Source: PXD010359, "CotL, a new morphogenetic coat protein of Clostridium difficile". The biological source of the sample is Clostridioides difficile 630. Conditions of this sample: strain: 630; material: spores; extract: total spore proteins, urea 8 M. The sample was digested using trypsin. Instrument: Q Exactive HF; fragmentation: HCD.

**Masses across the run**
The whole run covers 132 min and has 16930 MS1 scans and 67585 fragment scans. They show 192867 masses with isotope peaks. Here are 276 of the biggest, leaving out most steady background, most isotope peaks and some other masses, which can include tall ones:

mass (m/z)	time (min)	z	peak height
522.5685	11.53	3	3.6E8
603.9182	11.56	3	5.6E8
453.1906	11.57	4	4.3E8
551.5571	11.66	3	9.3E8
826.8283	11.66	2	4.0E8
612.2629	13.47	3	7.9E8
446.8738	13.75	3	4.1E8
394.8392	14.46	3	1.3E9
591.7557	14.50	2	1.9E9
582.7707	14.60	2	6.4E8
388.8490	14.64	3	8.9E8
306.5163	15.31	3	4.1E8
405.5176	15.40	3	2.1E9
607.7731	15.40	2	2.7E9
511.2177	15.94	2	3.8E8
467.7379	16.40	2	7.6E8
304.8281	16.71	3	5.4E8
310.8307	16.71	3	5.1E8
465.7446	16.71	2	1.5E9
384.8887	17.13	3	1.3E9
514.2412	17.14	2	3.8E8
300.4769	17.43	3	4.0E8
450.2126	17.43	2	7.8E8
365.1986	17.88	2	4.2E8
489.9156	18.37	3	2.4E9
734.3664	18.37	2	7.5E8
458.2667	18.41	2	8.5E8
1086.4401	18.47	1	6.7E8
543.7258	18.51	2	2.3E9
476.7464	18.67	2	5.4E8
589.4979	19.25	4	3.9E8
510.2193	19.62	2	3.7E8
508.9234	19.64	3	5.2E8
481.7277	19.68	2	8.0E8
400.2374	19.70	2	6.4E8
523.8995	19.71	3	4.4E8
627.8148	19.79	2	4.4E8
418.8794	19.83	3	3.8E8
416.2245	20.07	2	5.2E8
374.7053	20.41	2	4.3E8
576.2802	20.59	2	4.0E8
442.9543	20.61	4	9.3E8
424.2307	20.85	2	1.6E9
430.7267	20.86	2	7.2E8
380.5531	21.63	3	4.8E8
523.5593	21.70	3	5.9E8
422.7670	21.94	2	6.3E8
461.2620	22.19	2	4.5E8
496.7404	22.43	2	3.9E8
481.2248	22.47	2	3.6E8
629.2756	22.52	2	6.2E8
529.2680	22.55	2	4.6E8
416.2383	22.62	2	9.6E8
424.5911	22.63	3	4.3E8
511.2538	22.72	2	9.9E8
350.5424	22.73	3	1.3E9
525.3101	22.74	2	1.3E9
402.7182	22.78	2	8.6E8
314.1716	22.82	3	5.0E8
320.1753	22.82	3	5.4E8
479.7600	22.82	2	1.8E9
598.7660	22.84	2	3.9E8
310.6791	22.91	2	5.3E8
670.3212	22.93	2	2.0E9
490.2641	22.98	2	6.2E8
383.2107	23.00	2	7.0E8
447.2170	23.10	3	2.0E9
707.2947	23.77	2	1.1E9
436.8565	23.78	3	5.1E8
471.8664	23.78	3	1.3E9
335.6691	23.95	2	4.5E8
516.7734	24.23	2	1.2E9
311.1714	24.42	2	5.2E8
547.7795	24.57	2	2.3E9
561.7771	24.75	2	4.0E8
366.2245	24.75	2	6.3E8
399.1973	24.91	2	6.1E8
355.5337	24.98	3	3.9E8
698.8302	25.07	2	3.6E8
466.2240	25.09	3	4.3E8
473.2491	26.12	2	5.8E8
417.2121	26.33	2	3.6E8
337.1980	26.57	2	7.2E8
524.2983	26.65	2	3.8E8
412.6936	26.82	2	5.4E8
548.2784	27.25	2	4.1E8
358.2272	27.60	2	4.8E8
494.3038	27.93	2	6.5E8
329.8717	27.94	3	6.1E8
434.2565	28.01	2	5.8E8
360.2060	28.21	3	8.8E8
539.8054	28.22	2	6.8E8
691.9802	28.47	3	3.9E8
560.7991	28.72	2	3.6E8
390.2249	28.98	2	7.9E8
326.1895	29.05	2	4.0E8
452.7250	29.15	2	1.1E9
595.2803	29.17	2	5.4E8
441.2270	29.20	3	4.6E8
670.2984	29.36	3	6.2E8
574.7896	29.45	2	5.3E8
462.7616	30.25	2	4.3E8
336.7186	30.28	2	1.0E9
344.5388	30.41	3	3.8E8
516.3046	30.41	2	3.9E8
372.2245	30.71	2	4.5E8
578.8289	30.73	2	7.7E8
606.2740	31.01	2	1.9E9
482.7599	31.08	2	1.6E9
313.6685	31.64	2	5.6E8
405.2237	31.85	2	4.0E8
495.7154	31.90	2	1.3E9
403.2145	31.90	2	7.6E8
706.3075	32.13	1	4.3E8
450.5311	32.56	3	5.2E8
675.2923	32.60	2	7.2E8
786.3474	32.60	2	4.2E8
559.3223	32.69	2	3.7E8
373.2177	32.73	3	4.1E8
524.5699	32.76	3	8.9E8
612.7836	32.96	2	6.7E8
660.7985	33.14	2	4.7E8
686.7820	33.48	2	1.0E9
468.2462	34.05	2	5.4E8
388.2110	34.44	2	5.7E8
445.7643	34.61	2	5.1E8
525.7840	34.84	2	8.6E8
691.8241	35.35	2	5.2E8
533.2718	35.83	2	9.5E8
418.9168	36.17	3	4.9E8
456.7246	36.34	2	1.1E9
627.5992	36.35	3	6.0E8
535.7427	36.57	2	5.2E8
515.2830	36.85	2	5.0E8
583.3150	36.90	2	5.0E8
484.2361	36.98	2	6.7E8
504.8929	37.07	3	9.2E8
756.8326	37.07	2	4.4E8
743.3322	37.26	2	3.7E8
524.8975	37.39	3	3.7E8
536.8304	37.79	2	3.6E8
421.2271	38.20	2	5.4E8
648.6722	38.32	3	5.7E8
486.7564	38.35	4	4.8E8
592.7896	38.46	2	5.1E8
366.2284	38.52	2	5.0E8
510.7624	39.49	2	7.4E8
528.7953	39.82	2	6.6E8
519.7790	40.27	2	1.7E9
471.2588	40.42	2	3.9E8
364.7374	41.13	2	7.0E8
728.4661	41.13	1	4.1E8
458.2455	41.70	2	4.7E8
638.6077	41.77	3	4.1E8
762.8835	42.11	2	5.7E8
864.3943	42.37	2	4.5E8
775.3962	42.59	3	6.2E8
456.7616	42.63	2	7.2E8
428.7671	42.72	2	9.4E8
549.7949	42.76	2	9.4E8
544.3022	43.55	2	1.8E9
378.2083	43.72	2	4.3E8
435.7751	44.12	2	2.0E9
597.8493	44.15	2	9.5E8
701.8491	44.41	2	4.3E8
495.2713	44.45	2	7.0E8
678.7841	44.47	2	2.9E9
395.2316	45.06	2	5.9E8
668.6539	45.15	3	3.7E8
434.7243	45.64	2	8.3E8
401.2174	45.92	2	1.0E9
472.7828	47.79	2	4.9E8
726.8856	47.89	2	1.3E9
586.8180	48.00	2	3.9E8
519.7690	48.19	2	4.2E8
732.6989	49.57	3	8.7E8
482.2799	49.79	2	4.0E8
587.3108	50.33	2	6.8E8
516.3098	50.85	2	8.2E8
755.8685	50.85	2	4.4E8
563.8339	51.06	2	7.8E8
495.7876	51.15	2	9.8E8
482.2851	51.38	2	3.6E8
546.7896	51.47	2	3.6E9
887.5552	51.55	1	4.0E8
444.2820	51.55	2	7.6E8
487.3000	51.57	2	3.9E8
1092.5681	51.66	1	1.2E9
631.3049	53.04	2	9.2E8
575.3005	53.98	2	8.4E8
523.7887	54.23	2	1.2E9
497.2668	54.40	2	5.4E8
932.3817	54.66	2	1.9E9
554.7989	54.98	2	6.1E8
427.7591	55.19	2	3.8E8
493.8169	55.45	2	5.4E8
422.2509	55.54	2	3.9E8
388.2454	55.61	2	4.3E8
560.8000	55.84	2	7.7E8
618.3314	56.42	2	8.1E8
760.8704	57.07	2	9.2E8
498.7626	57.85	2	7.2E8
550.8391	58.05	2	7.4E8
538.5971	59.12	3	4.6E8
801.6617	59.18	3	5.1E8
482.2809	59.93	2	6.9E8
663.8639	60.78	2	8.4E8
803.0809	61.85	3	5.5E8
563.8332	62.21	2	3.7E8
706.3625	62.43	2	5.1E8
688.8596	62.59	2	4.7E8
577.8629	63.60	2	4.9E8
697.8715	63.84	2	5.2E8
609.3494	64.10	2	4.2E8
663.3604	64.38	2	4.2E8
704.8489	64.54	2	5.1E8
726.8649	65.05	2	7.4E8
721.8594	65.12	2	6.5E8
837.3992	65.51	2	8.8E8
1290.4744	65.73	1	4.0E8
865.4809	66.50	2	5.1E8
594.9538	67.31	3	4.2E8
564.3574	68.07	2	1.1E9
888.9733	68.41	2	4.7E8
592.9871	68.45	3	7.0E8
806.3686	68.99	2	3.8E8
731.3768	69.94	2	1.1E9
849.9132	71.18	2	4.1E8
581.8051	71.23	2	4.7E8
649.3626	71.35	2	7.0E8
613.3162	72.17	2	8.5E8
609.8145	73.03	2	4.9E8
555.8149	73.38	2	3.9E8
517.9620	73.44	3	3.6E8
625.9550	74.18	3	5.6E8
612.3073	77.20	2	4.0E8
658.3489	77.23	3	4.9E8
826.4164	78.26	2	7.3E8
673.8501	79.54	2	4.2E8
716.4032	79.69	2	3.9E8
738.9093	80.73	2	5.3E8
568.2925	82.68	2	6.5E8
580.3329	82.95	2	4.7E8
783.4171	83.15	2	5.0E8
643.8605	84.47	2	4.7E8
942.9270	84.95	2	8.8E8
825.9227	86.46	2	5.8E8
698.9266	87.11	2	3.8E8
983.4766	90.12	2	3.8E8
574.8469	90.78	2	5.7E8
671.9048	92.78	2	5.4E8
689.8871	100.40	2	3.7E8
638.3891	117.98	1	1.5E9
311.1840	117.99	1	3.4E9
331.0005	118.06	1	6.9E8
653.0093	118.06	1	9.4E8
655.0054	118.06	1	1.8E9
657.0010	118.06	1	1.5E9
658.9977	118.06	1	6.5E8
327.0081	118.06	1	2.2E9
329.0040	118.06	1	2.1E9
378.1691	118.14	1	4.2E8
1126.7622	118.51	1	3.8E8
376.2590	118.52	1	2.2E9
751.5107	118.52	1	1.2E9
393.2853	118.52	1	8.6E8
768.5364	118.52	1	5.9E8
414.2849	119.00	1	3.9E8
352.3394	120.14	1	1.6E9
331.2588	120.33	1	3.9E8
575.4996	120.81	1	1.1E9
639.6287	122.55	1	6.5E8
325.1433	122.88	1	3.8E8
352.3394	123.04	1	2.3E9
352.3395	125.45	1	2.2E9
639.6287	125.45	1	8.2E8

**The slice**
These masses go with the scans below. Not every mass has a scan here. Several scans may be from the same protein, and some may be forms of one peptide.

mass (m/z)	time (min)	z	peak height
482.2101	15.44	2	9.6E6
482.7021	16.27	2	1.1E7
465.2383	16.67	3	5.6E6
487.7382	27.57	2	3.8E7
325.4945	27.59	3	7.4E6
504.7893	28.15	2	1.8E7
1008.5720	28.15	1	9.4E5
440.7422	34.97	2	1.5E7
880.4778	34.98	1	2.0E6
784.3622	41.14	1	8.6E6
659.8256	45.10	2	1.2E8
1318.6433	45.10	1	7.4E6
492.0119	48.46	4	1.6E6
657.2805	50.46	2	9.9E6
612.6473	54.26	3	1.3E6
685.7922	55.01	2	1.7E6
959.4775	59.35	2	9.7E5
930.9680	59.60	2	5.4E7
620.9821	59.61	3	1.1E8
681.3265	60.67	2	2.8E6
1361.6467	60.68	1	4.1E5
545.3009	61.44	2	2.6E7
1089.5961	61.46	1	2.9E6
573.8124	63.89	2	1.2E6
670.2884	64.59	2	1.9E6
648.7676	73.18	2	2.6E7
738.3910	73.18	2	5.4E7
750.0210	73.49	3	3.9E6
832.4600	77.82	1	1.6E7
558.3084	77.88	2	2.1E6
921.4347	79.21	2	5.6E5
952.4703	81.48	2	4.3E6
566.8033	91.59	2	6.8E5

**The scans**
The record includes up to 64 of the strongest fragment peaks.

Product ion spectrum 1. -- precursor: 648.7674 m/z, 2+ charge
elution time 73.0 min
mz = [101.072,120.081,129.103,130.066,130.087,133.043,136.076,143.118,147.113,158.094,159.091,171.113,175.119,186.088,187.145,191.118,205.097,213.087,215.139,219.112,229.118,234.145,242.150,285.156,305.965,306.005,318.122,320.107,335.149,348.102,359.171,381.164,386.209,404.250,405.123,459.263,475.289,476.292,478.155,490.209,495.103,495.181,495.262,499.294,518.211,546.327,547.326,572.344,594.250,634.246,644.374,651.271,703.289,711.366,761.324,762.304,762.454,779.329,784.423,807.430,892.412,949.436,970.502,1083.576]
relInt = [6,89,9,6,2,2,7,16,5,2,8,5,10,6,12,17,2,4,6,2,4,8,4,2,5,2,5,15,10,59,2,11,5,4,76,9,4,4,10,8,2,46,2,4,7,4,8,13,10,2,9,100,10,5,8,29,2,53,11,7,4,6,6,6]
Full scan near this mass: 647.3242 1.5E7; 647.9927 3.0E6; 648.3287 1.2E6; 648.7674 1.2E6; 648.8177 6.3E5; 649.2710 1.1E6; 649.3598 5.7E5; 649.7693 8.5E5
Assigned peaks: y1 +R 175.119, y2 +C[+57.0215] 335.149, y3 +C[+57.0215] 495.181, y4 +V 594.250, y5 +G 651.271, y6 +Q 779.329, y7 +L 892.412, y8 +G 949.436, b3 +C[+39.9949]GF 348.102, b4 +G 405.123, b5 +L 518.211, b7 +QG 703.289, y1-NH3 158.094, y2-NH3 318.122, y3-NH3 478.155, y5-NH3 634.246, y6-NH3 762.304, a3 320.107, a5 490.209, GL-CO internal 143.118, GL internal 171.113, QG internal 186.088, GF internal 205.097, LQ internal 242.150, QGV internal 285.156, immonium Q 101.072, immonium F 120.081, immonium C(cam) 133.043
Peptide call: C[+39.9949]GFGLQGVC[+57.0215]C[+57.0215]R
P(correct): 0.70
Source protein: Carbon monoxide dehydrogenase (cooS, Q18CR1), if the peptide is right

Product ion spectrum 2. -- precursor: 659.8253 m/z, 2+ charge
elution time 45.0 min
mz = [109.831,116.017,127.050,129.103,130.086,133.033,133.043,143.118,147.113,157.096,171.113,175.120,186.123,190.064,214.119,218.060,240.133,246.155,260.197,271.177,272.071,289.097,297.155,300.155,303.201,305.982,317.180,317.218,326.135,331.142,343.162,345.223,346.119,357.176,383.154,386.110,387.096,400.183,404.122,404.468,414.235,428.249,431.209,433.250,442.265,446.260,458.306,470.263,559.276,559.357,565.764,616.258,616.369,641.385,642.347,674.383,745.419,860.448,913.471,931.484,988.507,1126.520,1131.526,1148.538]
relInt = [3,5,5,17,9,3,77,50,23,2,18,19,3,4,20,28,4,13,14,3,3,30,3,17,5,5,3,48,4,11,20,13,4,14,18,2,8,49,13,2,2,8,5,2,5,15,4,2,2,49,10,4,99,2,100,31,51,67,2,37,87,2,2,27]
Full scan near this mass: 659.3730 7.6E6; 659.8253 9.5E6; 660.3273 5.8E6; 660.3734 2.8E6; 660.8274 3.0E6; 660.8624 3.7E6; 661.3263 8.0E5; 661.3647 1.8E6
Assigned peaks: y1 +R 175.120, y2 +A 246.155, y3 +V 345.223, y4 +I 458.306, y5 +T 559.357, y6 +D 674.383, y7 +A 745.419, y8 +D 860.448, y9 +A 931.484, y10 +G 988.507, y11 +C[+57.0215] 1148.538, b2 +GI 171.113, b3 +C[+57.0215] 331.142, y9-H2O 913.471, y11-H2O 2+ 565.764, b12-H2O 1126.520, a2 143.118, C[+57.0215]G-CO internal 190.064, C[+57.0215]G internal 218.060, C[+57.0215]GA internal 289.097, C[+57.0215]GAD internal 404.122, immonium C(cam) 133.043
Peptide call: GIC[+57.0215]GADADTIVAR
P(correct): 0.99
Source protein: Carbon monoxide dehydrogenase (cooS, Q18CR1)

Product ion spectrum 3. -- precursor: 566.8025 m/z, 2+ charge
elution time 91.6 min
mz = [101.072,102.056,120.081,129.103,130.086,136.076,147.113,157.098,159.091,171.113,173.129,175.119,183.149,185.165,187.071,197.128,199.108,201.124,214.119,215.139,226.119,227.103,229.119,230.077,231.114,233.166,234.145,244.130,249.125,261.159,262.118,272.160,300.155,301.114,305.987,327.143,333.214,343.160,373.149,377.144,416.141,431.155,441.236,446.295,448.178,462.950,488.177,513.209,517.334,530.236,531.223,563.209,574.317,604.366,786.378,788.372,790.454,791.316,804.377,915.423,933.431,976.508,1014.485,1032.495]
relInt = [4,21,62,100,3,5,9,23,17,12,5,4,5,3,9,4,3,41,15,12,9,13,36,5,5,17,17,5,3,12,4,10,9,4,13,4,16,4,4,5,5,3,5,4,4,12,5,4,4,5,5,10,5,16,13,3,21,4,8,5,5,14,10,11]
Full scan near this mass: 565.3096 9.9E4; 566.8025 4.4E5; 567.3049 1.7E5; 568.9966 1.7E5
Assigned peaks: y1 +K 147.113, y2 +S 234.145, y3 +V 333.214, y4 +I 446.295, y5 +A 517.334, y6 +S 604.366, y9 +GEW 976.508, b1 +[+43.0058]-L 157.098, b2 +G 214.119, b3 +E 343.160, y1-NH3 130.086, a1 129.103, SAI internal 272.160, GEW internal 373.149, immonium E 102.056, immonium W 159.091
Peptide call: [+43.0058]-LGEWSAIVSK
P(correct): 0.85
Source protein: Ribosomal protein L11 methyltransferase (prmA, Q182D8)

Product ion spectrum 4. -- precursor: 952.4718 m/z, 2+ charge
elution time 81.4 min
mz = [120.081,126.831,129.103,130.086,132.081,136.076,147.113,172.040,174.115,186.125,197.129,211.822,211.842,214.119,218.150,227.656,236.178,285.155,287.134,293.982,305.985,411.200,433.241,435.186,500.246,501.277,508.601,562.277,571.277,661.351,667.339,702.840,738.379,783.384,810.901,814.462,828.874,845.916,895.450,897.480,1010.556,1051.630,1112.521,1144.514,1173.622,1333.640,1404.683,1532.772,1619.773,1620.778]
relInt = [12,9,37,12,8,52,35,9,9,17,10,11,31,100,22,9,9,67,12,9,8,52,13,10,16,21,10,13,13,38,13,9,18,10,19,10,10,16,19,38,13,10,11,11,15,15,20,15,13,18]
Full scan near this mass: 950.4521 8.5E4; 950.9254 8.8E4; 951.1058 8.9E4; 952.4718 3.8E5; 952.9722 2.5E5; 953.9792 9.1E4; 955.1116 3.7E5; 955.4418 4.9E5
Assigned peaks: y1 +K 147.113, y2 +A 218.150, y4 +NT 433.241, y5 +E 562.277, y6 +V 661.351, y8 +HV 897.480, y9 +L 1010.556, y10 +Y 1173.622, y11 +C[+57.0215] 1333.640, y11 2+ 667.339, y12 +A 1404.683, y12 2+ 702.840, y13 2+ +A 738.379, y14 +G 1532.772, y15 +S 1619.773, y16 2+ +A 845.916, y17 2+ +V 895.450, b2 +[+43.0058]-AV 214.119, b3 +A 285.155, b6 +SGA 500.246, b7 +A 571.277, b11 1144.514, y1-H2O 129.103, y1-NH3 130.086, b5-H2O 411.200, a2 186.125, NTA internal 287.134, immonium Y 136.076, y15 M+1 1620.778
Peptide call: [+43.0058]-AVASGAAC[+57.0215]YLHVVENTAK
P(correct): 0.90
Source protein: Carbon monoxide dehydrogenase (cooS, Q18CR1)

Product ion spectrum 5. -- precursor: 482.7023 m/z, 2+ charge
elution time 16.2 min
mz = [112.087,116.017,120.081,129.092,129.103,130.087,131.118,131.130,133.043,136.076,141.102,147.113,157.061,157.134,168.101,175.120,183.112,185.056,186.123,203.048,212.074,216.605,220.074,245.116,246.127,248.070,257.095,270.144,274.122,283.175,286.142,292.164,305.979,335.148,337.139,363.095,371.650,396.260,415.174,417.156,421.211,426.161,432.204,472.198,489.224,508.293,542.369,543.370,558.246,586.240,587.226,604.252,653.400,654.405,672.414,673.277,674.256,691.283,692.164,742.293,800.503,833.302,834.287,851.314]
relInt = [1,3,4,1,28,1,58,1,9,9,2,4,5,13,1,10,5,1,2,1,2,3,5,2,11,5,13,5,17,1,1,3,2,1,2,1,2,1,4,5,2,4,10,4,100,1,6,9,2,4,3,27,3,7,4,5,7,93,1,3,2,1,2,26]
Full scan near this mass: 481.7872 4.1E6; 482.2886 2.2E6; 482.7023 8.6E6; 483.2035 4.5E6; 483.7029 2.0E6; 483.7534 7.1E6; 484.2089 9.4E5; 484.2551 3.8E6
Assigned peaks: y1 +R 175.120, y2 +C[+57.0215] 335.148, y3 +P 432.204, y4 +G 489.224, y4 2+ 245.116, y5 +N[+0.9840] 604.252, y6 +S 691.283, y7 +C[+57.0215] 851.314, y7 2+ 426.161, b2 +LC[+57.0215] 274.122, y3-NH3 415.174, y4-NH3 472.198, y5-NH3 587.226, y6-H2O 673.277, y6-NH3 674.256, y6-H2O 2+ 337.139, y7-H2O 833.302, y7-NH3 834.287, y7-H2O 2+ 417.156, a2 246.127, C[+57.0215]S-CO internal 220.074, C[+57.0215]S internal 248.070, C[+57.0215]SN[+0.9840] internal 363.095, immonium R-NH3 112.087, immonium C(cam) 133.043
Peptide call: LC[+57.0215]SN[+0.9840]GPC[+57.0215]R
P(correct): 0.99
Source protein: Carbon monoxide dehydrogenase (cooS, Q18CR1)

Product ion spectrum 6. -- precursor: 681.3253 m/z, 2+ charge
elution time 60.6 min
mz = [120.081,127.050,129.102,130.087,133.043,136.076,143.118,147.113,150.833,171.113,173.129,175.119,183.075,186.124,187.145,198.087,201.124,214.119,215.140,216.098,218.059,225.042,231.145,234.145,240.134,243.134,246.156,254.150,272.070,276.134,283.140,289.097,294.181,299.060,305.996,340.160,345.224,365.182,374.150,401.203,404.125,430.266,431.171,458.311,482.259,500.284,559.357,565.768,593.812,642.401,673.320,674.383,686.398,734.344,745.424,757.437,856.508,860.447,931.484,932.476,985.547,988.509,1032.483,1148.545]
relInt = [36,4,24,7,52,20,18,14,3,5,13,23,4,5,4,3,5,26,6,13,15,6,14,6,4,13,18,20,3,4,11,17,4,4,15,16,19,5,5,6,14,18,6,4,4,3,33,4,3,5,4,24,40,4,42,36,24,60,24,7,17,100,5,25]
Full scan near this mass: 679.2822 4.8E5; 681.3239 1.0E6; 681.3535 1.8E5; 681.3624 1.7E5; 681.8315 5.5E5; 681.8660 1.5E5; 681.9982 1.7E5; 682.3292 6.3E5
Against scan 2, this peptide measures about 43.00 Da heavier. Recurring here: that scan's y4, y5, y6, y7, y8, y9, y10 and y11. Shifted by that mass: that scan's b2 to 214.119, b3 to 374.150.
Assigned peaks: y1 +R 175.119, y2 +A 246.156, y3 +V 345.224, y4 +I 458.311, y5 +T 559.357, y6 +D 674.383, y7 +A 745.424, y8 +D 860.447, y9 +A 931.484, y10 +G 988.509, y11 +C[+57.0215] 1148.545, b2 +[+43.0058]-GI 214.119, b3 +C[+57.0215] 374.150, b4 +G 431.171, y11-H2O 2+ 565.768, a2 186.124, VA-CO internal 143.118, VA internal 171.113, TI-CO internal 187.145, TI internal 215.140, C[+57.0215]G internal 218.059, C[+57.0215]GA internal 289.097, ADTI internal 401.203, C[+57.0215]GAD internal 404.125, immonium C(cam) 133.043
Peptide call: [+43.0058]-GIC[+57.0215]GADADTIVAR
P(correct): 0.85
Source protein: Carbon monoxide dehydrogenase (cooS, Q18CR1)

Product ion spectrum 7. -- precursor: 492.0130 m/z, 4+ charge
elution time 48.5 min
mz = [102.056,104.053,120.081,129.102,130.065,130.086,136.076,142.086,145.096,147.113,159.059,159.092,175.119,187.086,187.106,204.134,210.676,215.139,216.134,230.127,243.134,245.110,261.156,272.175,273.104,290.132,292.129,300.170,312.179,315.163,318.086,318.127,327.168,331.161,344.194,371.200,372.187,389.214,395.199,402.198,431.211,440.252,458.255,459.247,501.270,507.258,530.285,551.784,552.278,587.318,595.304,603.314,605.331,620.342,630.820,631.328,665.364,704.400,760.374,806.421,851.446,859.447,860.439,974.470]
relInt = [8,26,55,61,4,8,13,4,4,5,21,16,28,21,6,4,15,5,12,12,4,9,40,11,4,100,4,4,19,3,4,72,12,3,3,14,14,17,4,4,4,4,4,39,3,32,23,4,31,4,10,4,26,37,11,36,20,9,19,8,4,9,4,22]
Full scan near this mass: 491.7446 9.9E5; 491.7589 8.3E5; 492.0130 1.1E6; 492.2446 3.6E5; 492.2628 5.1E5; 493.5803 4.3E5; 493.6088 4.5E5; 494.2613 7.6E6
Assigned peaks: y1 +R 175.119, y2 +H 312.179, y3 +F 459.247, y3 2+ 230.127, y4 +A 530.285, y5 +T 631.328, y6 +E 760.374, y7 +V 859.447, y8 +D 974.470, y9 2+ +K 551.784, y10 2+ +S 595.304, y11 2+ +A 630.820, b5 605.331, b6 +V 704.400, b4-H2O 440.252, b5-H2O 587.318, b6-NH3 2+ 344.194, SKD internal 331.161, ASKD internal 402.198, immonium E 102.056, immonium F 120.081
Peptide call: KLESFVASKDVETAFHR via the M+1 peak
P(correct): 0.99
Source protein: Carbon monoxide dehydrogenase (cooS, Q18CR1)

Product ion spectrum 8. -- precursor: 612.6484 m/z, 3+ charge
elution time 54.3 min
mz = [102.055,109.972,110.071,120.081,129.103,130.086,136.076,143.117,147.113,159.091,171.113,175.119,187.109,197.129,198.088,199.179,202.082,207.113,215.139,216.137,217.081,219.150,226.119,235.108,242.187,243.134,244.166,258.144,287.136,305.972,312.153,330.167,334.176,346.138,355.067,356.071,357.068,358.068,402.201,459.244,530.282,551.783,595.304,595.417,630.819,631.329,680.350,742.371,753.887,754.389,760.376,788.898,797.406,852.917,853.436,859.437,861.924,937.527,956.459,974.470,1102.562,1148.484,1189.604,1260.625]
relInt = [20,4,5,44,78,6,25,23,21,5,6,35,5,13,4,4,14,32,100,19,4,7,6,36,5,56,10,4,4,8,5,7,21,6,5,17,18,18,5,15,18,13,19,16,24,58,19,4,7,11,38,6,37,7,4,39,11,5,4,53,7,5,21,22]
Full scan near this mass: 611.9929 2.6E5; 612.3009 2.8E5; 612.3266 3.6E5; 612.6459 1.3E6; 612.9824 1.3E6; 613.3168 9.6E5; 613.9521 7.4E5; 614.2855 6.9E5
Assigned peaks: y1 +R 175.119, y3 +FH 459.244, y4 +A 530.282, y5 +T 631.329, y6 +E 760.376, y7 +V 859.437, y8 +D 974.470, y9 +K 1102.562, y9 2+ 551.783, y10 +S 1189.604, y10 2+ 595.304, y11 +A 1260.625, y11 2+ 630.819, y12 2+ +V 680.350, y13 2+ +F 753.887, y14 2+ +S 797.406, y15 2+ +E 861.924, b2 +LE 243.134, b3 +S 330.167, y6-H2O 742.371, y8-H2O 956.459, y14-NH3 2+ 788.898, y15-H2O 2+ 852.917, b3-H2O 312.153, a2 215.139, VA-CO internal 143.117, VA internal 171.113, SF-CO internal 207.113, ES internal 217.081, SF internal 235.108, VAS internal 258.144, SFV internal 334.176, immonium E 102.055, immonium H 110.071, immonium F 120.081, y13 2+ M+1 754.389
Peptide call: LESFVASKDVETAFHR
P(correct): 0.99
Source protein: Carbon monoxide dehydrogenase (cooS, Q18CR1)

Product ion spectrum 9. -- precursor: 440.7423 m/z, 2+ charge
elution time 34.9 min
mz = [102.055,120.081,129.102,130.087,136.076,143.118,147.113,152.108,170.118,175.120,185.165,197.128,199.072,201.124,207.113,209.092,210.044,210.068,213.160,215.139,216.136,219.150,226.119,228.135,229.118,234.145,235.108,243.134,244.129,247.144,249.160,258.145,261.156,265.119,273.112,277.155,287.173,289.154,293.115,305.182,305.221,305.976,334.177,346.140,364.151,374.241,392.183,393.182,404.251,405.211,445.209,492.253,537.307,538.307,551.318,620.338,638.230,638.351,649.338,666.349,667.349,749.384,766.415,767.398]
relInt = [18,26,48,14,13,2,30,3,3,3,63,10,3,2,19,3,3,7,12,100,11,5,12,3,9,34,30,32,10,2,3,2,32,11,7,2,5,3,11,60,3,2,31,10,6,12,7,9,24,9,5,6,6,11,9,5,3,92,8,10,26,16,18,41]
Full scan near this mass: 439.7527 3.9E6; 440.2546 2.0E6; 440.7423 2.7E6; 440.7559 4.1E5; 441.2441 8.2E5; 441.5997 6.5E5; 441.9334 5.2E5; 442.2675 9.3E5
Compared with scan 8, this peptide measures about 955.45 Da lighter. Recurring here: that scan's b2. Shifted by that mass: that scan's y9 to 147.113 (y1 here), y10 to 234.145 (y2 here).
Assigned peaks: y1 +K 147.113, y2 +S 234.145, y3 +A 305.182, y4 +V 404.251, y5 +F 551.318, y6 +S 638.351, y7 +E 767.398, b2 +LE 243.134, y1-H2O 129.102, y1-NH3 130.087, y2-H2O 216.136, y3-H2O 287.173, y6-H2O 620.338, y7-H2O 749.384, a2 215.139, SF-CO internal 207.113, FV-CO internal 219.150, SF internal 235.108, FV internal 247.144, VAS internal 258.145, SFV internal 334.177, ESF-H2O internal 346.140, ESF internal 364.151, SFVA internal 405.211, immonium E 102.055, immonium F 120.081
Peptide call: LESFVASK
P(correct): 0.99
Source protein: Carbon monoxide dehydrogenase (cooS, Q18CR1)

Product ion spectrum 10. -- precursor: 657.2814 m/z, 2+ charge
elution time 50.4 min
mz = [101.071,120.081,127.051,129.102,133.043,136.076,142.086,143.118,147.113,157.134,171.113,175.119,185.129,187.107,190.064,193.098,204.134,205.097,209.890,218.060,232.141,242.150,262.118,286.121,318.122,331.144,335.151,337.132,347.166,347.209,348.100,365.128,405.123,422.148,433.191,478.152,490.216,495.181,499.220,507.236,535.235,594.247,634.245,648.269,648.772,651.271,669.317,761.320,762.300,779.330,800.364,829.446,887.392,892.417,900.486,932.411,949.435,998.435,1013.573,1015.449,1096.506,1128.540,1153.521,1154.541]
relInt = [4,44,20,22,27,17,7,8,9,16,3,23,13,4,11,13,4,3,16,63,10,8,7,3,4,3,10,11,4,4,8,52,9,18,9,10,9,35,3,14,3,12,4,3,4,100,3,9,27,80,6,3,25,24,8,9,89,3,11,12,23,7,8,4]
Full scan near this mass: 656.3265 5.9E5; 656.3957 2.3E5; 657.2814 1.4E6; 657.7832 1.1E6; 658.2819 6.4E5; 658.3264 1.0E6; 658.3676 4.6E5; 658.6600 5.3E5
Assigned peaks: y1 +R 175.119, y2 +C[+57.0215] 335.151, y3 +C[+57.0215] 495.181, y4 +V 594.247, y5 +G 651.271, y6 +Q 779.330, y7 +L 892.417, y8 +G 949.435, y9 +F 1096.506, y10 +G 1153.521, b2 +C[+57.0215]G 218.060, b3 +F 365.128, b4 +G 422.148, b5 +L 535.235, y2-NH3 318.122, y3-NH3 478.152, y5-NH3 634.245, y6-NH3 762.300, y8-NH3 932.411, a1 133.043, a2 190.064, a3 337.132, a5 507.236, precursor-NH3 2+ 648.772, GL-CO internal 143.118, GL internal 171.113, GF internal 205.097, LQ internal 242.150, GFG internal 262.118, immonium Q 101.071, immonium F 120.081
Peptide call: C[+57.0215]GFGLQGVC[+57.0215]C[+57.0215]R
P(correct): 0.99
Source protein: Carbon monoxide dehydrogenase (cooS, Q18CR1)

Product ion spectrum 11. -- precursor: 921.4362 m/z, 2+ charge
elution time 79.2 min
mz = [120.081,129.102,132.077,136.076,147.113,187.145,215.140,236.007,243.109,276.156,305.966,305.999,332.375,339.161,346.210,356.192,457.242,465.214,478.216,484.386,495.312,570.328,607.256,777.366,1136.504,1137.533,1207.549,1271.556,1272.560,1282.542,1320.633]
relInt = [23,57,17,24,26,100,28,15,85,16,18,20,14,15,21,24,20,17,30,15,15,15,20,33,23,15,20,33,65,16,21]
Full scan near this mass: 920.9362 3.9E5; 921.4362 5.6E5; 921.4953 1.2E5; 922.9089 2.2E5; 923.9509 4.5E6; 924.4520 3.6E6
Assigned peaks: y1 +K 147.113, y2 +E 276.156, y4 +SD 478.216, y5 +E 607.256, y7 +GI 777.366, y11 1271.556, b2 +TL 215.140, b4 +NQ 457.242, b5 +L 570.328, y1-H2O 129.102, y11-CH4SO 1207.549, y12-CH4SO 1320.633, a2 187.145, LNQ internal 356.192, immonium F 120.081, y11 M+1 1272.560
Peptide call: TLNQLAEM[+15.9949]FGIESDEK via the M+1 peak
P(correct): 0.99
Source protein: Carbon monoxide dehydrogenase (cooS, Q18CR1)

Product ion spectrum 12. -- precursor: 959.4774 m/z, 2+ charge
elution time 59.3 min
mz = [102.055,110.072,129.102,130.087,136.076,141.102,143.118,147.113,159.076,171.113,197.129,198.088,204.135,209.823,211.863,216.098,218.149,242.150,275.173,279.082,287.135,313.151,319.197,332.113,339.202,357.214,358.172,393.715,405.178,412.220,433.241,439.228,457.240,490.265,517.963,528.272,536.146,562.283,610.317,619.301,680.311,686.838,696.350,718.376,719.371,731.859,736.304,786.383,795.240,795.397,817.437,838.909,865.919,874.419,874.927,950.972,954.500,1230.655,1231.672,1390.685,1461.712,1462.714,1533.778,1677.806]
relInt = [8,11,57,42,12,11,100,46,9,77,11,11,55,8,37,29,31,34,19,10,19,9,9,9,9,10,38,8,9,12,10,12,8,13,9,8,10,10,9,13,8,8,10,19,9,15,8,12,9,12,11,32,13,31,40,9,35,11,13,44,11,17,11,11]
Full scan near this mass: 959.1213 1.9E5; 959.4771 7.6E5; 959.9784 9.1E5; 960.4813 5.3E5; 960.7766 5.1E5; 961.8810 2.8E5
Relative to scan 4, this peptide measures about 14.01 Da heavier. Recurring here: that scan's y1, y2 and y4.
Assigned peaks: y1 +K 147.113, y2 +A 218.149, y3 +T 319.197, y4 +N 433.241, y5 +E[+57.0215] 619.301, y6 +V 718.376, y7 +V 817.437, y8 +H 954.500, y10 +YL 1230.655, y11 +C[+57.0215] 1390.685, y12 +A 1461.712, y14 2+ +GA 795.397, y15 2+ +S 838.909, y16 2+ +A 874.419, b2 +AV 171.113, b3 +A 242.150, b6 +SGA 457.240, b7 +A 528.272, y1-H2O 129.102, y1-NH3 130.087, y11-H2O 2+ 686.838, y14-H2O 2+ 786.383, y16-NH3 2+ 865.919, b6-H2O 439.228, a2 143.118, precursor-NH3 2+ 950.972, AS internal 159.076, NT-H2O internal 198.088, NT internal 216.098, NTA internal 287.135, immonium H 110.072, immonium Y 136.076, y16 2+ M+1 874.927, y12 M+1 1462.714
Peptide call: AVASGAAC[+57.0215]YLHVVE[+57.0215]NTAK
P(correct): 0.70
Source protein: Carbon monoxide dehydrogenase (cooS, Q18CR1), if the peptide is right

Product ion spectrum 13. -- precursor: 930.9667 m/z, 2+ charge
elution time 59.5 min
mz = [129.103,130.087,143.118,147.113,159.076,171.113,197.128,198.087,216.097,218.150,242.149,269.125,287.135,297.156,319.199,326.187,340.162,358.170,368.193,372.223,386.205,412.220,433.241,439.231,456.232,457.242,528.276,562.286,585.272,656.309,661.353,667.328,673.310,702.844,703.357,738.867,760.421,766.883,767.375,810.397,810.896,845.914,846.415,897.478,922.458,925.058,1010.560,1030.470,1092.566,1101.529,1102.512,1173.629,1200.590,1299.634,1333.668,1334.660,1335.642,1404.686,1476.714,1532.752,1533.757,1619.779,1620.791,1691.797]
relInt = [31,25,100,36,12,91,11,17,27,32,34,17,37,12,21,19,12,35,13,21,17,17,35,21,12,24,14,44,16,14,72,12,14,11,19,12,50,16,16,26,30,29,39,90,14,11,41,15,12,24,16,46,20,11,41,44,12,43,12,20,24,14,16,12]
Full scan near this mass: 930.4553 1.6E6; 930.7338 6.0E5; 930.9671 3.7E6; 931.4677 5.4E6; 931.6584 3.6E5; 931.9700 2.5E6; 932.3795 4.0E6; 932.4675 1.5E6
Relative to scan 4, the neutral mass is about 43.01 Da lighter. Recurring here: that scan's y10, y11, y11 2+, y12, y12 2+, y14, y15 and y16 2+. Moved by the same mass: scan 4's b2 to 171.113, b3 to 242.149, b6 to 457.242, b7 to 528.276.
Assigned peaks: y1 +K 147.113, y2 +A 218.150, y3 +T 319.199, y4 +N 433.241, y5 +E 562.286, y6 +V 661.353, y7 +V 760.421, y8 +H 897.478, y9 +L 1010.560, y10 +Y 1173.629, y11 +C[+57.0215] 1333.668, y11 2+ 667.328, y12 +A 1404.686, y12 2+ 702.844, y14 +GA 1532.752, y14 2+ 766.883, y15 +S 1619.779, y15 2+ 810.397, y16 2+ +A 845.914, b2 +AV 171.113, b3 +A 242.149, b5 +SG 386.205, b6 +A 457.242, b7 +A 528.276, b11 1101.529, b12 +V 1200.590, b13 +V 1299.634, y1-H2O 129.103, y1-NH3 130.087, b5-H2O 368.193, b6-H2O 439.231, a2 143.118, precursor-NH3 2+ 922.458, AS internal 159.076, NT-H2O internal 198.087, NT internal 216.097, NTA-H2O internal 269.125, NTA internal 287.135, y15 2+ M+1 810.896, y16 2+ M+1 846.415, y11 M+1 1334.660, y14 M+1 1533.757, y15 M+1 1620.791
Peptide call: AVASGAAC[+57.0215]YLHVVENTAK
P(correct): 0.99
Source protein: Carbon monoxide dehydrogenase (cooS, Q18CR1)

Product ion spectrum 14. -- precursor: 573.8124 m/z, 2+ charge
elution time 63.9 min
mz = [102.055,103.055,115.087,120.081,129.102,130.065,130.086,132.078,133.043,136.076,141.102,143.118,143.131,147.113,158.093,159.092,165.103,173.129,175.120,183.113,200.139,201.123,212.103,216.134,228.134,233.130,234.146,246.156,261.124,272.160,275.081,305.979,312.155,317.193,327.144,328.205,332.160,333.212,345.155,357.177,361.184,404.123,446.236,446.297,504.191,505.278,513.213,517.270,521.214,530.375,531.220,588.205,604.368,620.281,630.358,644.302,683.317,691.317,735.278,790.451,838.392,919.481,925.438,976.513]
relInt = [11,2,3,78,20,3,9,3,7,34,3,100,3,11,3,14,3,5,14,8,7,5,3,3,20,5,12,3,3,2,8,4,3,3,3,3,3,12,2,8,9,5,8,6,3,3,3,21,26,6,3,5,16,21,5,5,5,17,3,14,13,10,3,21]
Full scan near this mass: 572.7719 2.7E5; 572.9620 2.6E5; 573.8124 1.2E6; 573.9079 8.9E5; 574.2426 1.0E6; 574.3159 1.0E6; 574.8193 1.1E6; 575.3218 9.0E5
Relative to scan 3, the neutral mass is about 14.02 Da heavier. Shared peaks include that scan's y1, y2, y3, y4, y6 and y9. Shifted by that mass: that scan's b2 to 228.134, b3 to 357.177.
Assigned peaks: y1 +K 147.113, y2 +S 234.146, y3 +V 333.212, y4 +I 446.297, y6 +SA 604.368, y7 +W 790.451, y8 +E 919.481, y9 +G 976.513, b2 +[+57.0215]-LG 228.134, b3 +E 357.177, y1-H2O 129.102, y1-NH3 130.086, y2-H2O 216.134, b6-H2O 683.317, a1 143.118, a2 200.139, SAI internal 272.160, WSA-H2O internal 327.144, WSA internal 345.155, immonium E 102.055, immonium W 159.092
Peptide call: [+57.0215]-LGEWSAIVSK
P(correct): 0.70
Source protein: Ribosomal protein L11 methyltransferase (prmA, Q182D8), if the peptide is right

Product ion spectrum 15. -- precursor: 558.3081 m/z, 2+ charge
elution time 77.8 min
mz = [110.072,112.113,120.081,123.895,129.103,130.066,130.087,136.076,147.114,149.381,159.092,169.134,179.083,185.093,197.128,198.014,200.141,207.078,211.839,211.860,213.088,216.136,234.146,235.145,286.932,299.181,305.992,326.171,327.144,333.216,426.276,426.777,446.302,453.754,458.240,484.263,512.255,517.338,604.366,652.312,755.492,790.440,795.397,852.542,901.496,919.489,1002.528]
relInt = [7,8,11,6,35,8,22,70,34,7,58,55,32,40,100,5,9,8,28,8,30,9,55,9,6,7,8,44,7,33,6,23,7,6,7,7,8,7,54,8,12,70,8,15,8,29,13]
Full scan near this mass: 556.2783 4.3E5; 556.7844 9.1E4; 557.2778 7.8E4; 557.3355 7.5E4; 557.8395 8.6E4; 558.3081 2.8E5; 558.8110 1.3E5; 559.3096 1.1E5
Relative to scan 3, the neutral mass is about 16.99 Da lighter. Shared peaks include that scan's y1, y2, y3, y4, y5 and y6. Shifted by that mass: scan 3's b2 to 197.128, b3 to 326.171.
Assigned peaks: y1 +K 147.114, y2 +S 234.146, y3 +V 333.216, y4 +I 446.302, y5 +A 517.338, y6 +S 604.366, y7 +W 790.440, y8 +E 919.489, b2 +[+26.0157]-LG 197.128, b3 +E 326.171, b4 +W 512.255, y1-H2O 129.103, y1-NH3 130.087, y2-H2O 216.136, y8-H2O 901.496, b6-H2O 652.312, a1 112.113, a2 169.134, WSAI internal 458.240, immonium W 159.092
Peptide call: [+26.0157]-LGEWSAIVSK
P(correct): 0.65
Source protein: Ribosomal protein L11 methyltransferase (prmA, Q182D8), if the peptide is right

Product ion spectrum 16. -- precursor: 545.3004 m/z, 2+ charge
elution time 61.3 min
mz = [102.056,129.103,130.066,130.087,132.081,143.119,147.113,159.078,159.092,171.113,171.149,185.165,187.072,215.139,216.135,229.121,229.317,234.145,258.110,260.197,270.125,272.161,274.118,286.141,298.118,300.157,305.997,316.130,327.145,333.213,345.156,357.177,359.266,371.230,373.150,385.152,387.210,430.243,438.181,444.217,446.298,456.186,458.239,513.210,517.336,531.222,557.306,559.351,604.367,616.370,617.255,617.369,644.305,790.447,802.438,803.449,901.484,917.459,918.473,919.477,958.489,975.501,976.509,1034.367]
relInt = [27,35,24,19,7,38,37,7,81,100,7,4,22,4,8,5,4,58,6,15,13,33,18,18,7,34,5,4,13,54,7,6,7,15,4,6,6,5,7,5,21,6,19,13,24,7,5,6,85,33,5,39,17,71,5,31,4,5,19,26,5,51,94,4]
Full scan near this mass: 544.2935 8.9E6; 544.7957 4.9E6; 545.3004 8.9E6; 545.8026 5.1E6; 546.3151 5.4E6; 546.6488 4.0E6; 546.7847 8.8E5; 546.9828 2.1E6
Against scan 3, the neutral mass is about 43.00 Da lighter. Shared peaks include scan 3's y1, y2, y3, y4, y5, y6 and y9. Shifted by that mass: that scan's b2 to 171.113, b3 to 300.157.
Assigned peaks: y1 +K 147.113, y2 +S 234.145, y3 +V 333.213, y4 +I 446.298, y5 +A 517.336, y6 +S 604.367, y7 +W 790.447, y9 +GE 976.509, b2 +LG 171.113, b3 +E 300.157, b6 +WSA 644.305, y1-H2O 129.103, y1-NH3 130.087, y2-H2O 216.135, y7-NH3 2+ 387.210, y8-H2O 901.484, a2 143.119, a3 272.161, SA internal 159.078, GE internal 187.072, WS internal 274.118, EW-H2O internal 298.118, EW internal 316.130, WSA-H2O internal 327.145, WSA internal 345.156, SAIV internal 371.230, GEW internal 373.150, WSAI internal 458.239, immonium E 102.056, immonium W 159.092
Peptide call: LGEWSAIVSK
P(correct): 0.99
Source protein: Ribosomal protein L11 methyltransferase (prmA, Q182D8)

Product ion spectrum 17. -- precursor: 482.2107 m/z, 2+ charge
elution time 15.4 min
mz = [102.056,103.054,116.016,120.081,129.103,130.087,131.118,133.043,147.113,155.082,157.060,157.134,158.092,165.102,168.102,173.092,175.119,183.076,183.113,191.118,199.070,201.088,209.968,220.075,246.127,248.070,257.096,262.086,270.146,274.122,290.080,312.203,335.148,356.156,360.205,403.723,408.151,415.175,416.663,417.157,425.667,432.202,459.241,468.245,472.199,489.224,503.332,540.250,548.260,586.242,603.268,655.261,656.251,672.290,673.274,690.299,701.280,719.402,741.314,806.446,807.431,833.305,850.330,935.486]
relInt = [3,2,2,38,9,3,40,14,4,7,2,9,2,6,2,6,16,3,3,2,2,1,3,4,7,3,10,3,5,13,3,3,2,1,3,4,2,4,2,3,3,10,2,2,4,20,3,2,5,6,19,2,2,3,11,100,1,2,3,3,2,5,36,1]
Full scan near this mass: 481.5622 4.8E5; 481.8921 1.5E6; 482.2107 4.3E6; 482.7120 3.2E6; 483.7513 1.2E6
Relative to scan 5, this peptide measures about 0.98 Da lighter. The peaks in common include scan 5's b2, y1, y2, y3 and y4. Moved by the same mass, divided by the ion's charge: that scan's y5 to 603.268, y6 to 690.299, y7 to 850.330, y7 2+ to 425.667.
Assigned peaks: y1 +R 175.119, y2 +C[+57.0215] 335.148, y3 +P 432.202, y4 +G 489.224, y5 +N 603.268, y6 +S 690.299, y7 +C[+57.0215] 850.330, y7 2+ 425.667, b2 +LC[+57.0215] 274.122, y1-NH3 158.092, y3-NH3 415.175, y4-NH3 472.199, y5-NH3 586.242, y6-H2O 672.290, y6-NH3 673.274, y7-NH3 833.305, y7-H2O 2+ 416.663, y7-NH3 2+ 417.157, a2 246.127, GP internal 155.082, C[+57.0215]S-CO internal 220.075, C[+57.0215]S internal 248.070, SNGP internal 356.156, immonium C(cam) 133.043
Peptide call: LC[+57.0215]SNGPC[+57.0215]R
P(correct): 0.99
Source protein: Carbon monoxide dehydrogenase (cooS, Q18CR1)

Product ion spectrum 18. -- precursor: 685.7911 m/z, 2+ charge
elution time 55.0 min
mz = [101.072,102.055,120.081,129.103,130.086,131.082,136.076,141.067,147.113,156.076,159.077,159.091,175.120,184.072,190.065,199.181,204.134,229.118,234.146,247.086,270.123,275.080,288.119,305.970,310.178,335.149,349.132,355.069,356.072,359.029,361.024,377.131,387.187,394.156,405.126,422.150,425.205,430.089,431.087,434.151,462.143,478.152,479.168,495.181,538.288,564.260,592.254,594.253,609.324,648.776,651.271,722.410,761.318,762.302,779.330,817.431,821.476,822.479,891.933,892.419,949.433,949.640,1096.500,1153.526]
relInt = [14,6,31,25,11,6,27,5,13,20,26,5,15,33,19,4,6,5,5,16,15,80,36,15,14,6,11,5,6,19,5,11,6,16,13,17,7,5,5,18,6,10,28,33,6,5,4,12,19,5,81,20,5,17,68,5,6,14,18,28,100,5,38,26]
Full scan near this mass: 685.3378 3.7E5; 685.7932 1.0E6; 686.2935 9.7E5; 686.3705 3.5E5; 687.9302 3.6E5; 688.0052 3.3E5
Compared with scan 10, the neutral mass is about 57.02 Da heavier. Recurring here: scan 10's y3, y4, y5, y6, y7, y8, y9 and y10. Moved by the same mass: scan 10's b2 to 275.080, b3 to 422.150, b4 to 479.168, b5 to 592.254.
Assigned peaks: y1 +R 175.120, y2 +C[+57.0215] 335.149, y3 +C[+57.0215] 495.181, y4 +V 594.253, y5 +G 651.271, y6 +Q 779.330, y7 +L 892.419, y8 +G 949.433, y9 +F 1096.500, y10 +G 1153.526, b2 +[+57.0215]-C[+57.0215]G 275.080, b3 +F 422.150, b4 +G 479.168, b5 +L 592.254, y3-NH3 478.152, y6-NH3 762.302, a1 190.065, a2 247.086, a3 394.156, a5 564.260, immonium Q 101.072, immonium F 120.081
Peptide call: [+57.0215]-C[+57.0215]GFGLQGVC[+57.0215]C[+57.0215]R
P(correct): 0.90
Source protein: Carbon monoxide dehydrogenase (cooS, Q18CR1)

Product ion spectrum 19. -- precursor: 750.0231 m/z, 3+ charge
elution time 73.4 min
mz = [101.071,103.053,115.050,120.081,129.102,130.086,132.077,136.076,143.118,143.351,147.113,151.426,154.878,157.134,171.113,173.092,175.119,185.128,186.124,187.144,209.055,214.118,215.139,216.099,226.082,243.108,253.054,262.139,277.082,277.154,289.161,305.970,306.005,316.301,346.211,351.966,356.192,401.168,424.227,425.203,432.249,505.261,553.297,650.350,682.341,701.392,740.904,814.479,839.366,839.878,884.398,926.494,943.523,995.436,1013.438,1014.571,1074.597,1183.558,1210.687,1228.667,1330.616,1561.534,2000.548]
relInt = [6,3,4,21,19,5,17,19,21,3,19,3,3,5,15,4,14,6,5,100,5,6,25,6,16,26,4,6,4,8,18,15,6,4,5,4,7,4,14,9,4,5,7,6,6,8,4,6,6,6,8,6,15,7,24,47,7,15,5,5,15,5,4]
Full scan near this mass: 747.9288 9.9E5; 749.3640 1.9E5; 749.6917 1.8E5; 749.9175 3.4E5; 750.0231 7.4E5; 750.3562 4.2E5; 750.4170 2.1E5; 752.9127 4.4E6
Assigned peaks: y1 +K 147.113, y2 +D 262.139, y3 +Y 425.203, y4 +K 553.297, y4 2+ 277.154, y5 +E 682.341, y7 +SD 884.398, y8 +E 1013.438, y11 +FGI 1330.616, y14 2+ +AEM[+15.9949] 839.366, b2 +TL 215.139, y1-H2O 129.102, y1-NH3 130.086, y8-H2O 995.436, a2 187.144, GI-CO internal 143.118, LA-CO internal 157.134, GI internal 171.113, LA internal 185.128, NQ internal 243.108, LNQ internal 356.192, immonium Q 101.071, immonium F 120.081, immonium Y 136.076
Peptide call: TLNQLAEM[+15.9949]FGIESDEKYDK via the M+1 peak
P(correct): 0.98
Source protein: Carbon monoxide dehydrogenase (cooS, Q18CR1)

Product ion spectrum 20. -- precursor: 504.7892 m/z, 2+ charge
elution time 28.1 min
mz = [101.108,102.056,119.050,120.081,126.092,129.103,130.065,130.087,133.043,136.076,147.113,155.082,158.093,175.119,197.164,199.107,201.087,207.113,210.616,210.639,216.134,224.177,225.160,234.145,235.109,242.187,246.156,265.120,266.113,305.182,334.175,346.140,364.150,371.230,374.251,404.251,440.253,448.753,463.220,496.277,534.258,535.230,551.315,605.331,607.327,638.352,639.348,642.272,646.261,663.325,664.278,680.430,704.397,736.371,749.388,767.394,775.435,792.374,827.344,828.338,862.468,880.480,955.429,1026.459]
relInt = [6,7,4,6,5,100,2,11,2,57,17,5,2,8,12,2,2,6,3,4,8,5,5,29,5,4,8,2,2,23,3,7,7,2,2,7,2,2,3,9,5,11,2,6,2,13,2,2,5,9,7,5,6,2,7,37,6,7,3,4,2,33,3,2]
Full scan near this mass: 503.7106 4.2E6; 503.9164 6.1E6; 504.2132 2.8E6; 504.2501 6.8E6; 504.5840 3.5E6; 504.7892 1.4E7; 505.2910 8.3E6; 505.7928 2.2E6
Compared with scan 9, this peptide measures about 128.09 Da heavier. Shared peaks include scan 9's y1, y2, y3, y4, y5, y6 and y7. Moved by the same mass: scan 9's b2 to 371.230 (b3 here).
Assigned peaks: y1 +K 147.113, y2 +S 234.145, y3 +A 305.182, y4 +V 404.251, y5 +F 551.315, y6 +S 638.352, y7 +E 767.394, y8 +L 880.480, b2 +KL 242.187, b3 +E 371.230, b5 +SF 605.331, b6 +V 704.397, b7 +A 775.435, b8 +S 862.468, y1-H2O 129.103, y1-NH3 130.087, y2-H2O 216.134, y7-H2O 749.388, b2-H2O 224.177, b2-NH3 225.160, b4-H2O 440.253, a1 101.108, precursor-NH3 2+ 496.277, SF-CO internal 207.113, SF internal 235.109, SFV internal 334.175, ESF-H2O internal 346.140, ESF internal 364.150, ESFV internal 463.220, immonium E 102.056, immonium F 120.081
Peptide call: KLESFVASK
P(correct): 0.99
Source protein: Carbon monoxide dehydrogenase (cooS, Q18CR1)

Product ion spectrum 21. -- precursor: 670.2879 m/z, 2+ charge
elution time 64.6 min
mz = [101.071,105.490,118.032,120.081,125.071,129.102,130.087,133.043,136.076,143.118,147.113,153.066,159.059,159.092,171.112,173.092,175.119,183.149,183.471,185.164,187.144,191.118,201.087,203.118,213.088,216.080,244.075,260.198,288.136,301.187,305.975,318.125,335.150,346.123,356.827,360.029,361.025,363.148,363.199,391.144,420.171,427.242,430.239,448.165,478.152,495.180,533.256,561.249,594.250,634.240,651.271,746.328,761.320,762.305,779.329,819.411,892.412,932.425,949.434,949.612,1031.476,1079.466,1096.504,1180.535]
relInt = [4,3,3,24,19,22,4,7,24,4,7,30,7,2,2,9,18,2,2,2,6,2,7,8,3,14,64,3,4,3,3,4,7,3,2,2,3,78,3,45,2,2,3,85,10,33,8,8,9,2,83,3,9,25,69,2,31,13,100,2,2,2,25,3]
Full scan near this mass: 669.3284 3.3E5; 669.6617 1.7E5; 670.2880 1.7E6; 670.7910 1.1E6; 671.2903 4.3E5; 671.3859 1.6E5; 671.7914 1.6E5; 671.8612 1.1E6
Compared with scan 10, the neutral mass is about 26.01 Da heavier. Recurring here: that scan's y2, y3, y4, y5, y6, y7, y8 and y9. Shifted by that mass: that scan's b2 to 244.075, b3 to 391.144, b4 to 448.165, b5 to 561.249.
Assigned peaks: y1 +R 175.119, y2 +C[+57.0215] 335.150, y3 +C[+57.0215] 495.180, y4 +V 594.250, y5 +G 651.271, y6 +Q 779.329, y7 +L 892.412, y8 +G 949.434, y9 +F 1096.504, b2 +[+26.0157]-C[+57.0215]G 244.075, b3 +F 391.144, b4 +G 448.165, b5 +L 561.249, b7 +QG 746.328, y2-NH3 318.125, y3-NH3 478.152, y5-NH3 634.240, y6-NH3 762.305, a1 159.059, a2 216.080, a3 363.148, a4 420.171, a5 533.256, GL-CO internal 143.118, GL internal 171.112, immonium Q 101.071, immonium F 120.081, immonium C(cam) 133.043
Peptide call: [+26.0157]-C[+57.0215]GFGLQGVC[+57.0215]C[+57.0215]R
P(correct): 0.90
Source protein: Carbon monoxide dehydrogenase (cooS, Q18CR1)

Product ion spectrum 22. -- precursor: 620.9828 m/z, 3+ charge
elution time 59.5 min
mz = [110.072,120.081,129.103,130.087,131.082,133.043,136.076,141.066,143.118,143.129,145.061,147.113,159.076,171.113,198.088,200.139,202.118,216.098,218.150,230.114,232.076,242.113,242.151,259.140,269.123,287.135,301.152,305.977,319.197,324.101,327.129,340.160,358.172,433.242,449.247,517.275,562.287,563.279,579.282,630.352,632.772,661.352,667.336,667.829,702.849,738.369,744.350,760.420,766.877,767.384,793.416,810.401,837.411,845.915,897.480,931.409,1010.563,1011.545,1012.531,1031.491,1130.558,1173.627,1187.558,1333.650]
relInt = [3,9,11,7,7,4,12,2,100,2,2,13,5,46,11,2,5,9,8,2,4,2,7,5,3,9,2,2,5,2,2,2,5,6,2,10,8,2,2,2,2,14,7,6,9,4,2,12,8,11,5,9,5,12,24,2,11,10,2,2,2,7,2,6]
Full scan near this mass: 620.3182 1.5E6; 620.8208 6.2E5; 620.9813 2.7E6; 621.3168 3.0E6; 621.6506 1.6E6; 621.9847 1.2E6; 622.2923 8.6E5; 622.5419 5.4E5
The same neutral mass as scan 13, at another charge and at about the same time. The peaks in common include that scan's y9, y10, y11, y11 2+, y12 2+, y14 2+, y15 2+ and y16 2+.
Assigned peaks: y1 +K 147.113, y2 +A 218.150, y3 +T 319.197, y4 +N 433.242, y5 +E 562.287, y6 +V 661.352, y7 +V 760.420, y8 +H 897.480, y8 2+ 449.247, y9 +L 1010.563, y10 +Y 1173.627, y11 +C[+57.0215] 1333.650, y11 2+ 667.336, y12 2+ +A 702.849, y13 2+ +A 738.369, y14 2+ +G 766.877, y15 2+ +S 810.401, y16 2+ +A 845.915, b2 +AV 171.113, b3 +A 242.151, y1-H2O 129.103, y1-NH3 130.087, y2-H2O 200.139, y16-NH3 2+ 837.411, a2 143.118, AS-CO internal 131.082, AS-H2O internal 141.066, SG internal 145.061, AS internal 159.076, NT-H2O internal 198.088, NT internal 216.098, AC[+57.0215] internal 232.076, NTA-H2O internal 269.123, NTA internal 287.135, C[+57.0215]Y internal 324.101, immonium H 110.072, immonium C(cam) 133.043, immonium Y 136.076, y14 2+ M+1 767.384
Peptide call: AVASGAAC[+57.0215]YLHVVENTAK
P(correct): 0.99
Source protein: Carbon monoxide dehydrogenase (cooS, Q18CR1)

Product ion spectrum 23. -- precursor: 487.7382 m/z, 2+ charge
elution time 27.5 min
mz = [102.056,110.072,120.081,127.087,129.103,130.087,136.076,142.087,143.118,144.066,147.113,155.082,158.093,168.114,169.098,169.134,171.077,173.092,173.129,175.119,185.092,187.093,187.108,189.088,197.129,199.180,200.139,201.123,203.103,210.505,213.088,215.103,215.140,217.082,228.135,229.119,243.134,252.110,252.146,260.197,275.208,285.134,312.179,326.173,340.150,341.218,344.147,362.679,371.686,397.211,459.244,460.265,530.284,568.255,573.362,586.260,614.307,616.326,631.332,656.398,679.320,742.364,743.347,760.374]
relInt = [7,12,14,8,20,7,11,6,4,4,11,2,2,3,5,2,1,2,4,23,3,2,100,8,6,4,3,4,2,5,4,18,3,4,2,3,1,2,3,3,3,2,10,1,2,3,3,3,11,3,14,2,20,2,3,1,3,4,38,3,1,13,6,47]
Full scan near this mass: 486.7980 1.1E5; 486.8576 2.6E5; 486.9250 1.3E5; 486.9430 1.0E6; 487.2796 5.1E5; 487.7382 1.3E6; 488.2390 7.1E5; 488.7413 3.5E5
Relative to scan 8, this peptide measures about 861.46 Da lighter. Recurring here: that scan's y1, y3, y4, y5 and y6.
Assigned peaks: y1 +R 175.119, y2 +H 312.179, y3 +F 459.244, y4 +A 530.284, y5 +T 631.332, y6 +E 760.374, b2 +DV 215.103, b3 +E 344.147, y1-NH3 158.093, y5-NH3 614.307, y6-H2O 742.364, y6-NH3 743.347, y6-H2O 2+ 371.686, a2 187.108, TA-H2O internal 155.082, TA internal 173.092, VE-CO internal 201.123, VE internal 229.119, FH internal 285.134, immonium E 102.056, immonium H 110.072, immonium F 120.081
Peptide call: DVETAFHR
P(correct): 0.99
Source protein: Carbon monoxide dehydrogenase (cooS, Q18CR1)

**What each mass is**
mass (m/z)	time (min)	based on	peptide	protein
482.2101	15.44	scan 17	LC[+57.0215]SNGPC[+57.0215]R	cooS
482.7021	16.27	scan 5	LC[+57.0215]SN[+0.9840]GPC[+57.0215]R	cooS
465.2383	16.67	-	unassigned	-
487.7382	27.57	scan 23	DVETAFHR	cooS
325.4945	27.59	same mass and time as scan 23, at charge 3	DVETAFHR	cooS
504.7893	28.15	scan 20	KLESFVASK	cooS
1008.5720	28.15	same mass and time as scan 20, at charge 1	KLESFVASK	cooS
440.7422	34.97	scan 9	LESFVASK	cooS
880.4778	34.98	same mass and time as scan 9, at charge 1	LESFVASK	cooS
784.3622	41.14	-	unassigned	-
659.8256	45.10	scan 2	GIC[+57.0215]GADADTIVAR	cooS
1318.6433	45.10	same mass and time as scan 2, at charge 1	GIC[+57.0215]GADADTIVAR	cooS
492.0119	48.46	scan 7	KLESFVASKDVETAFHR via the M+1 peak	cooS
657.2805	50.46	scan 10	C[+57.0215]GFGLQGVC[+57.0215]C[+57.0215]R	cooS
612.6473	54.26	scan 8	LESFVASKDVETAFHR	cooS
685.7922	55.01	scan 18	[+57.0215]-C[+57.0215]GFGLQGVC[+57.0215]C[+57.0215]R	cooS
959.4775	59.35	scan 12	AVASGAAC[+57.0215]YLHVVE[+57.0215]NTAK (uncertain)	cooS, if the peptide is right
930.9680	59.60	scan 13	AVASGAAC[+57.0215]YLHVVENTAK	cooS
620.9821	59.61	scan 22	AVASGAAC[+57.0215]YLHVVENTAK	cooS
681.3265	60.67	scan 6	[+43.0058]-GIC[+57.0215]GADADTIVAR	cooS
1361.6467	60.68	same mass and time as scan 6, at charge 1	[+43.0058]-GIC[+57.0215]GADADTIVAR	cooS
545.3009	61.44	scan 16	LGEWSAIVSK	prmA
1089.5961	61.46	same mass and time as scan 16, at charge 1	LGEWSAIVSK	prmA
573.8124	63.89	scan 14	[+57.0215]-LGEWSAIVSK (uncertain)	prmA, if the peptide is right
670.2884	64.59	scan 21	[+26.0157]-C[+57.0215]GFGLQGVC[+57.0215]C[+57.0215]R	cooS
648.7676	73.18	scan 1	C[+39.9949]GFGLQGVC[+57.0215]C[+57.0215]R (uncertain)	cooS, if the peptide is right
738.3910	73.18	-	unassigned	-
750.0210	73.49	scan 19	TLNQLAEM[+15.9949]FGIESDEKYDK via the M+1 peak	cooS
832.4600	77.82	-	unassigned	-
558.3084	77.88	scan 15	[+26.0157]-LGEWSAIVSK (uncertain)	prmA, if the peptide is right
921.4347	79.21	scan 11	TLNQLAEM[+15.9949]FGIESDEK via the M+1 peak	cooS
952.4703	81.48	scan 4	[+43.0058]-AVASGAAC[+57.0215]YLHVVENTAK	cooS
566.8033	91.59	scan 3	[+43.0058]-LGEWSAIVSK	prmA

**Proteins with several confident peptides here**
- Scans 2, 4, 5, 6, 7, 8, 9, 10, 11, 13, 17, 18, 19, 20, 21, 22 and 23: 11 peptides of Carbon monoxide dehydrogenase (cooS, Q18CR1). These scans cover residues 15-31, 39-57, 65-77, 82-99 and 116-134 of its 633 residues. Scans 1 and 12 may belong here too.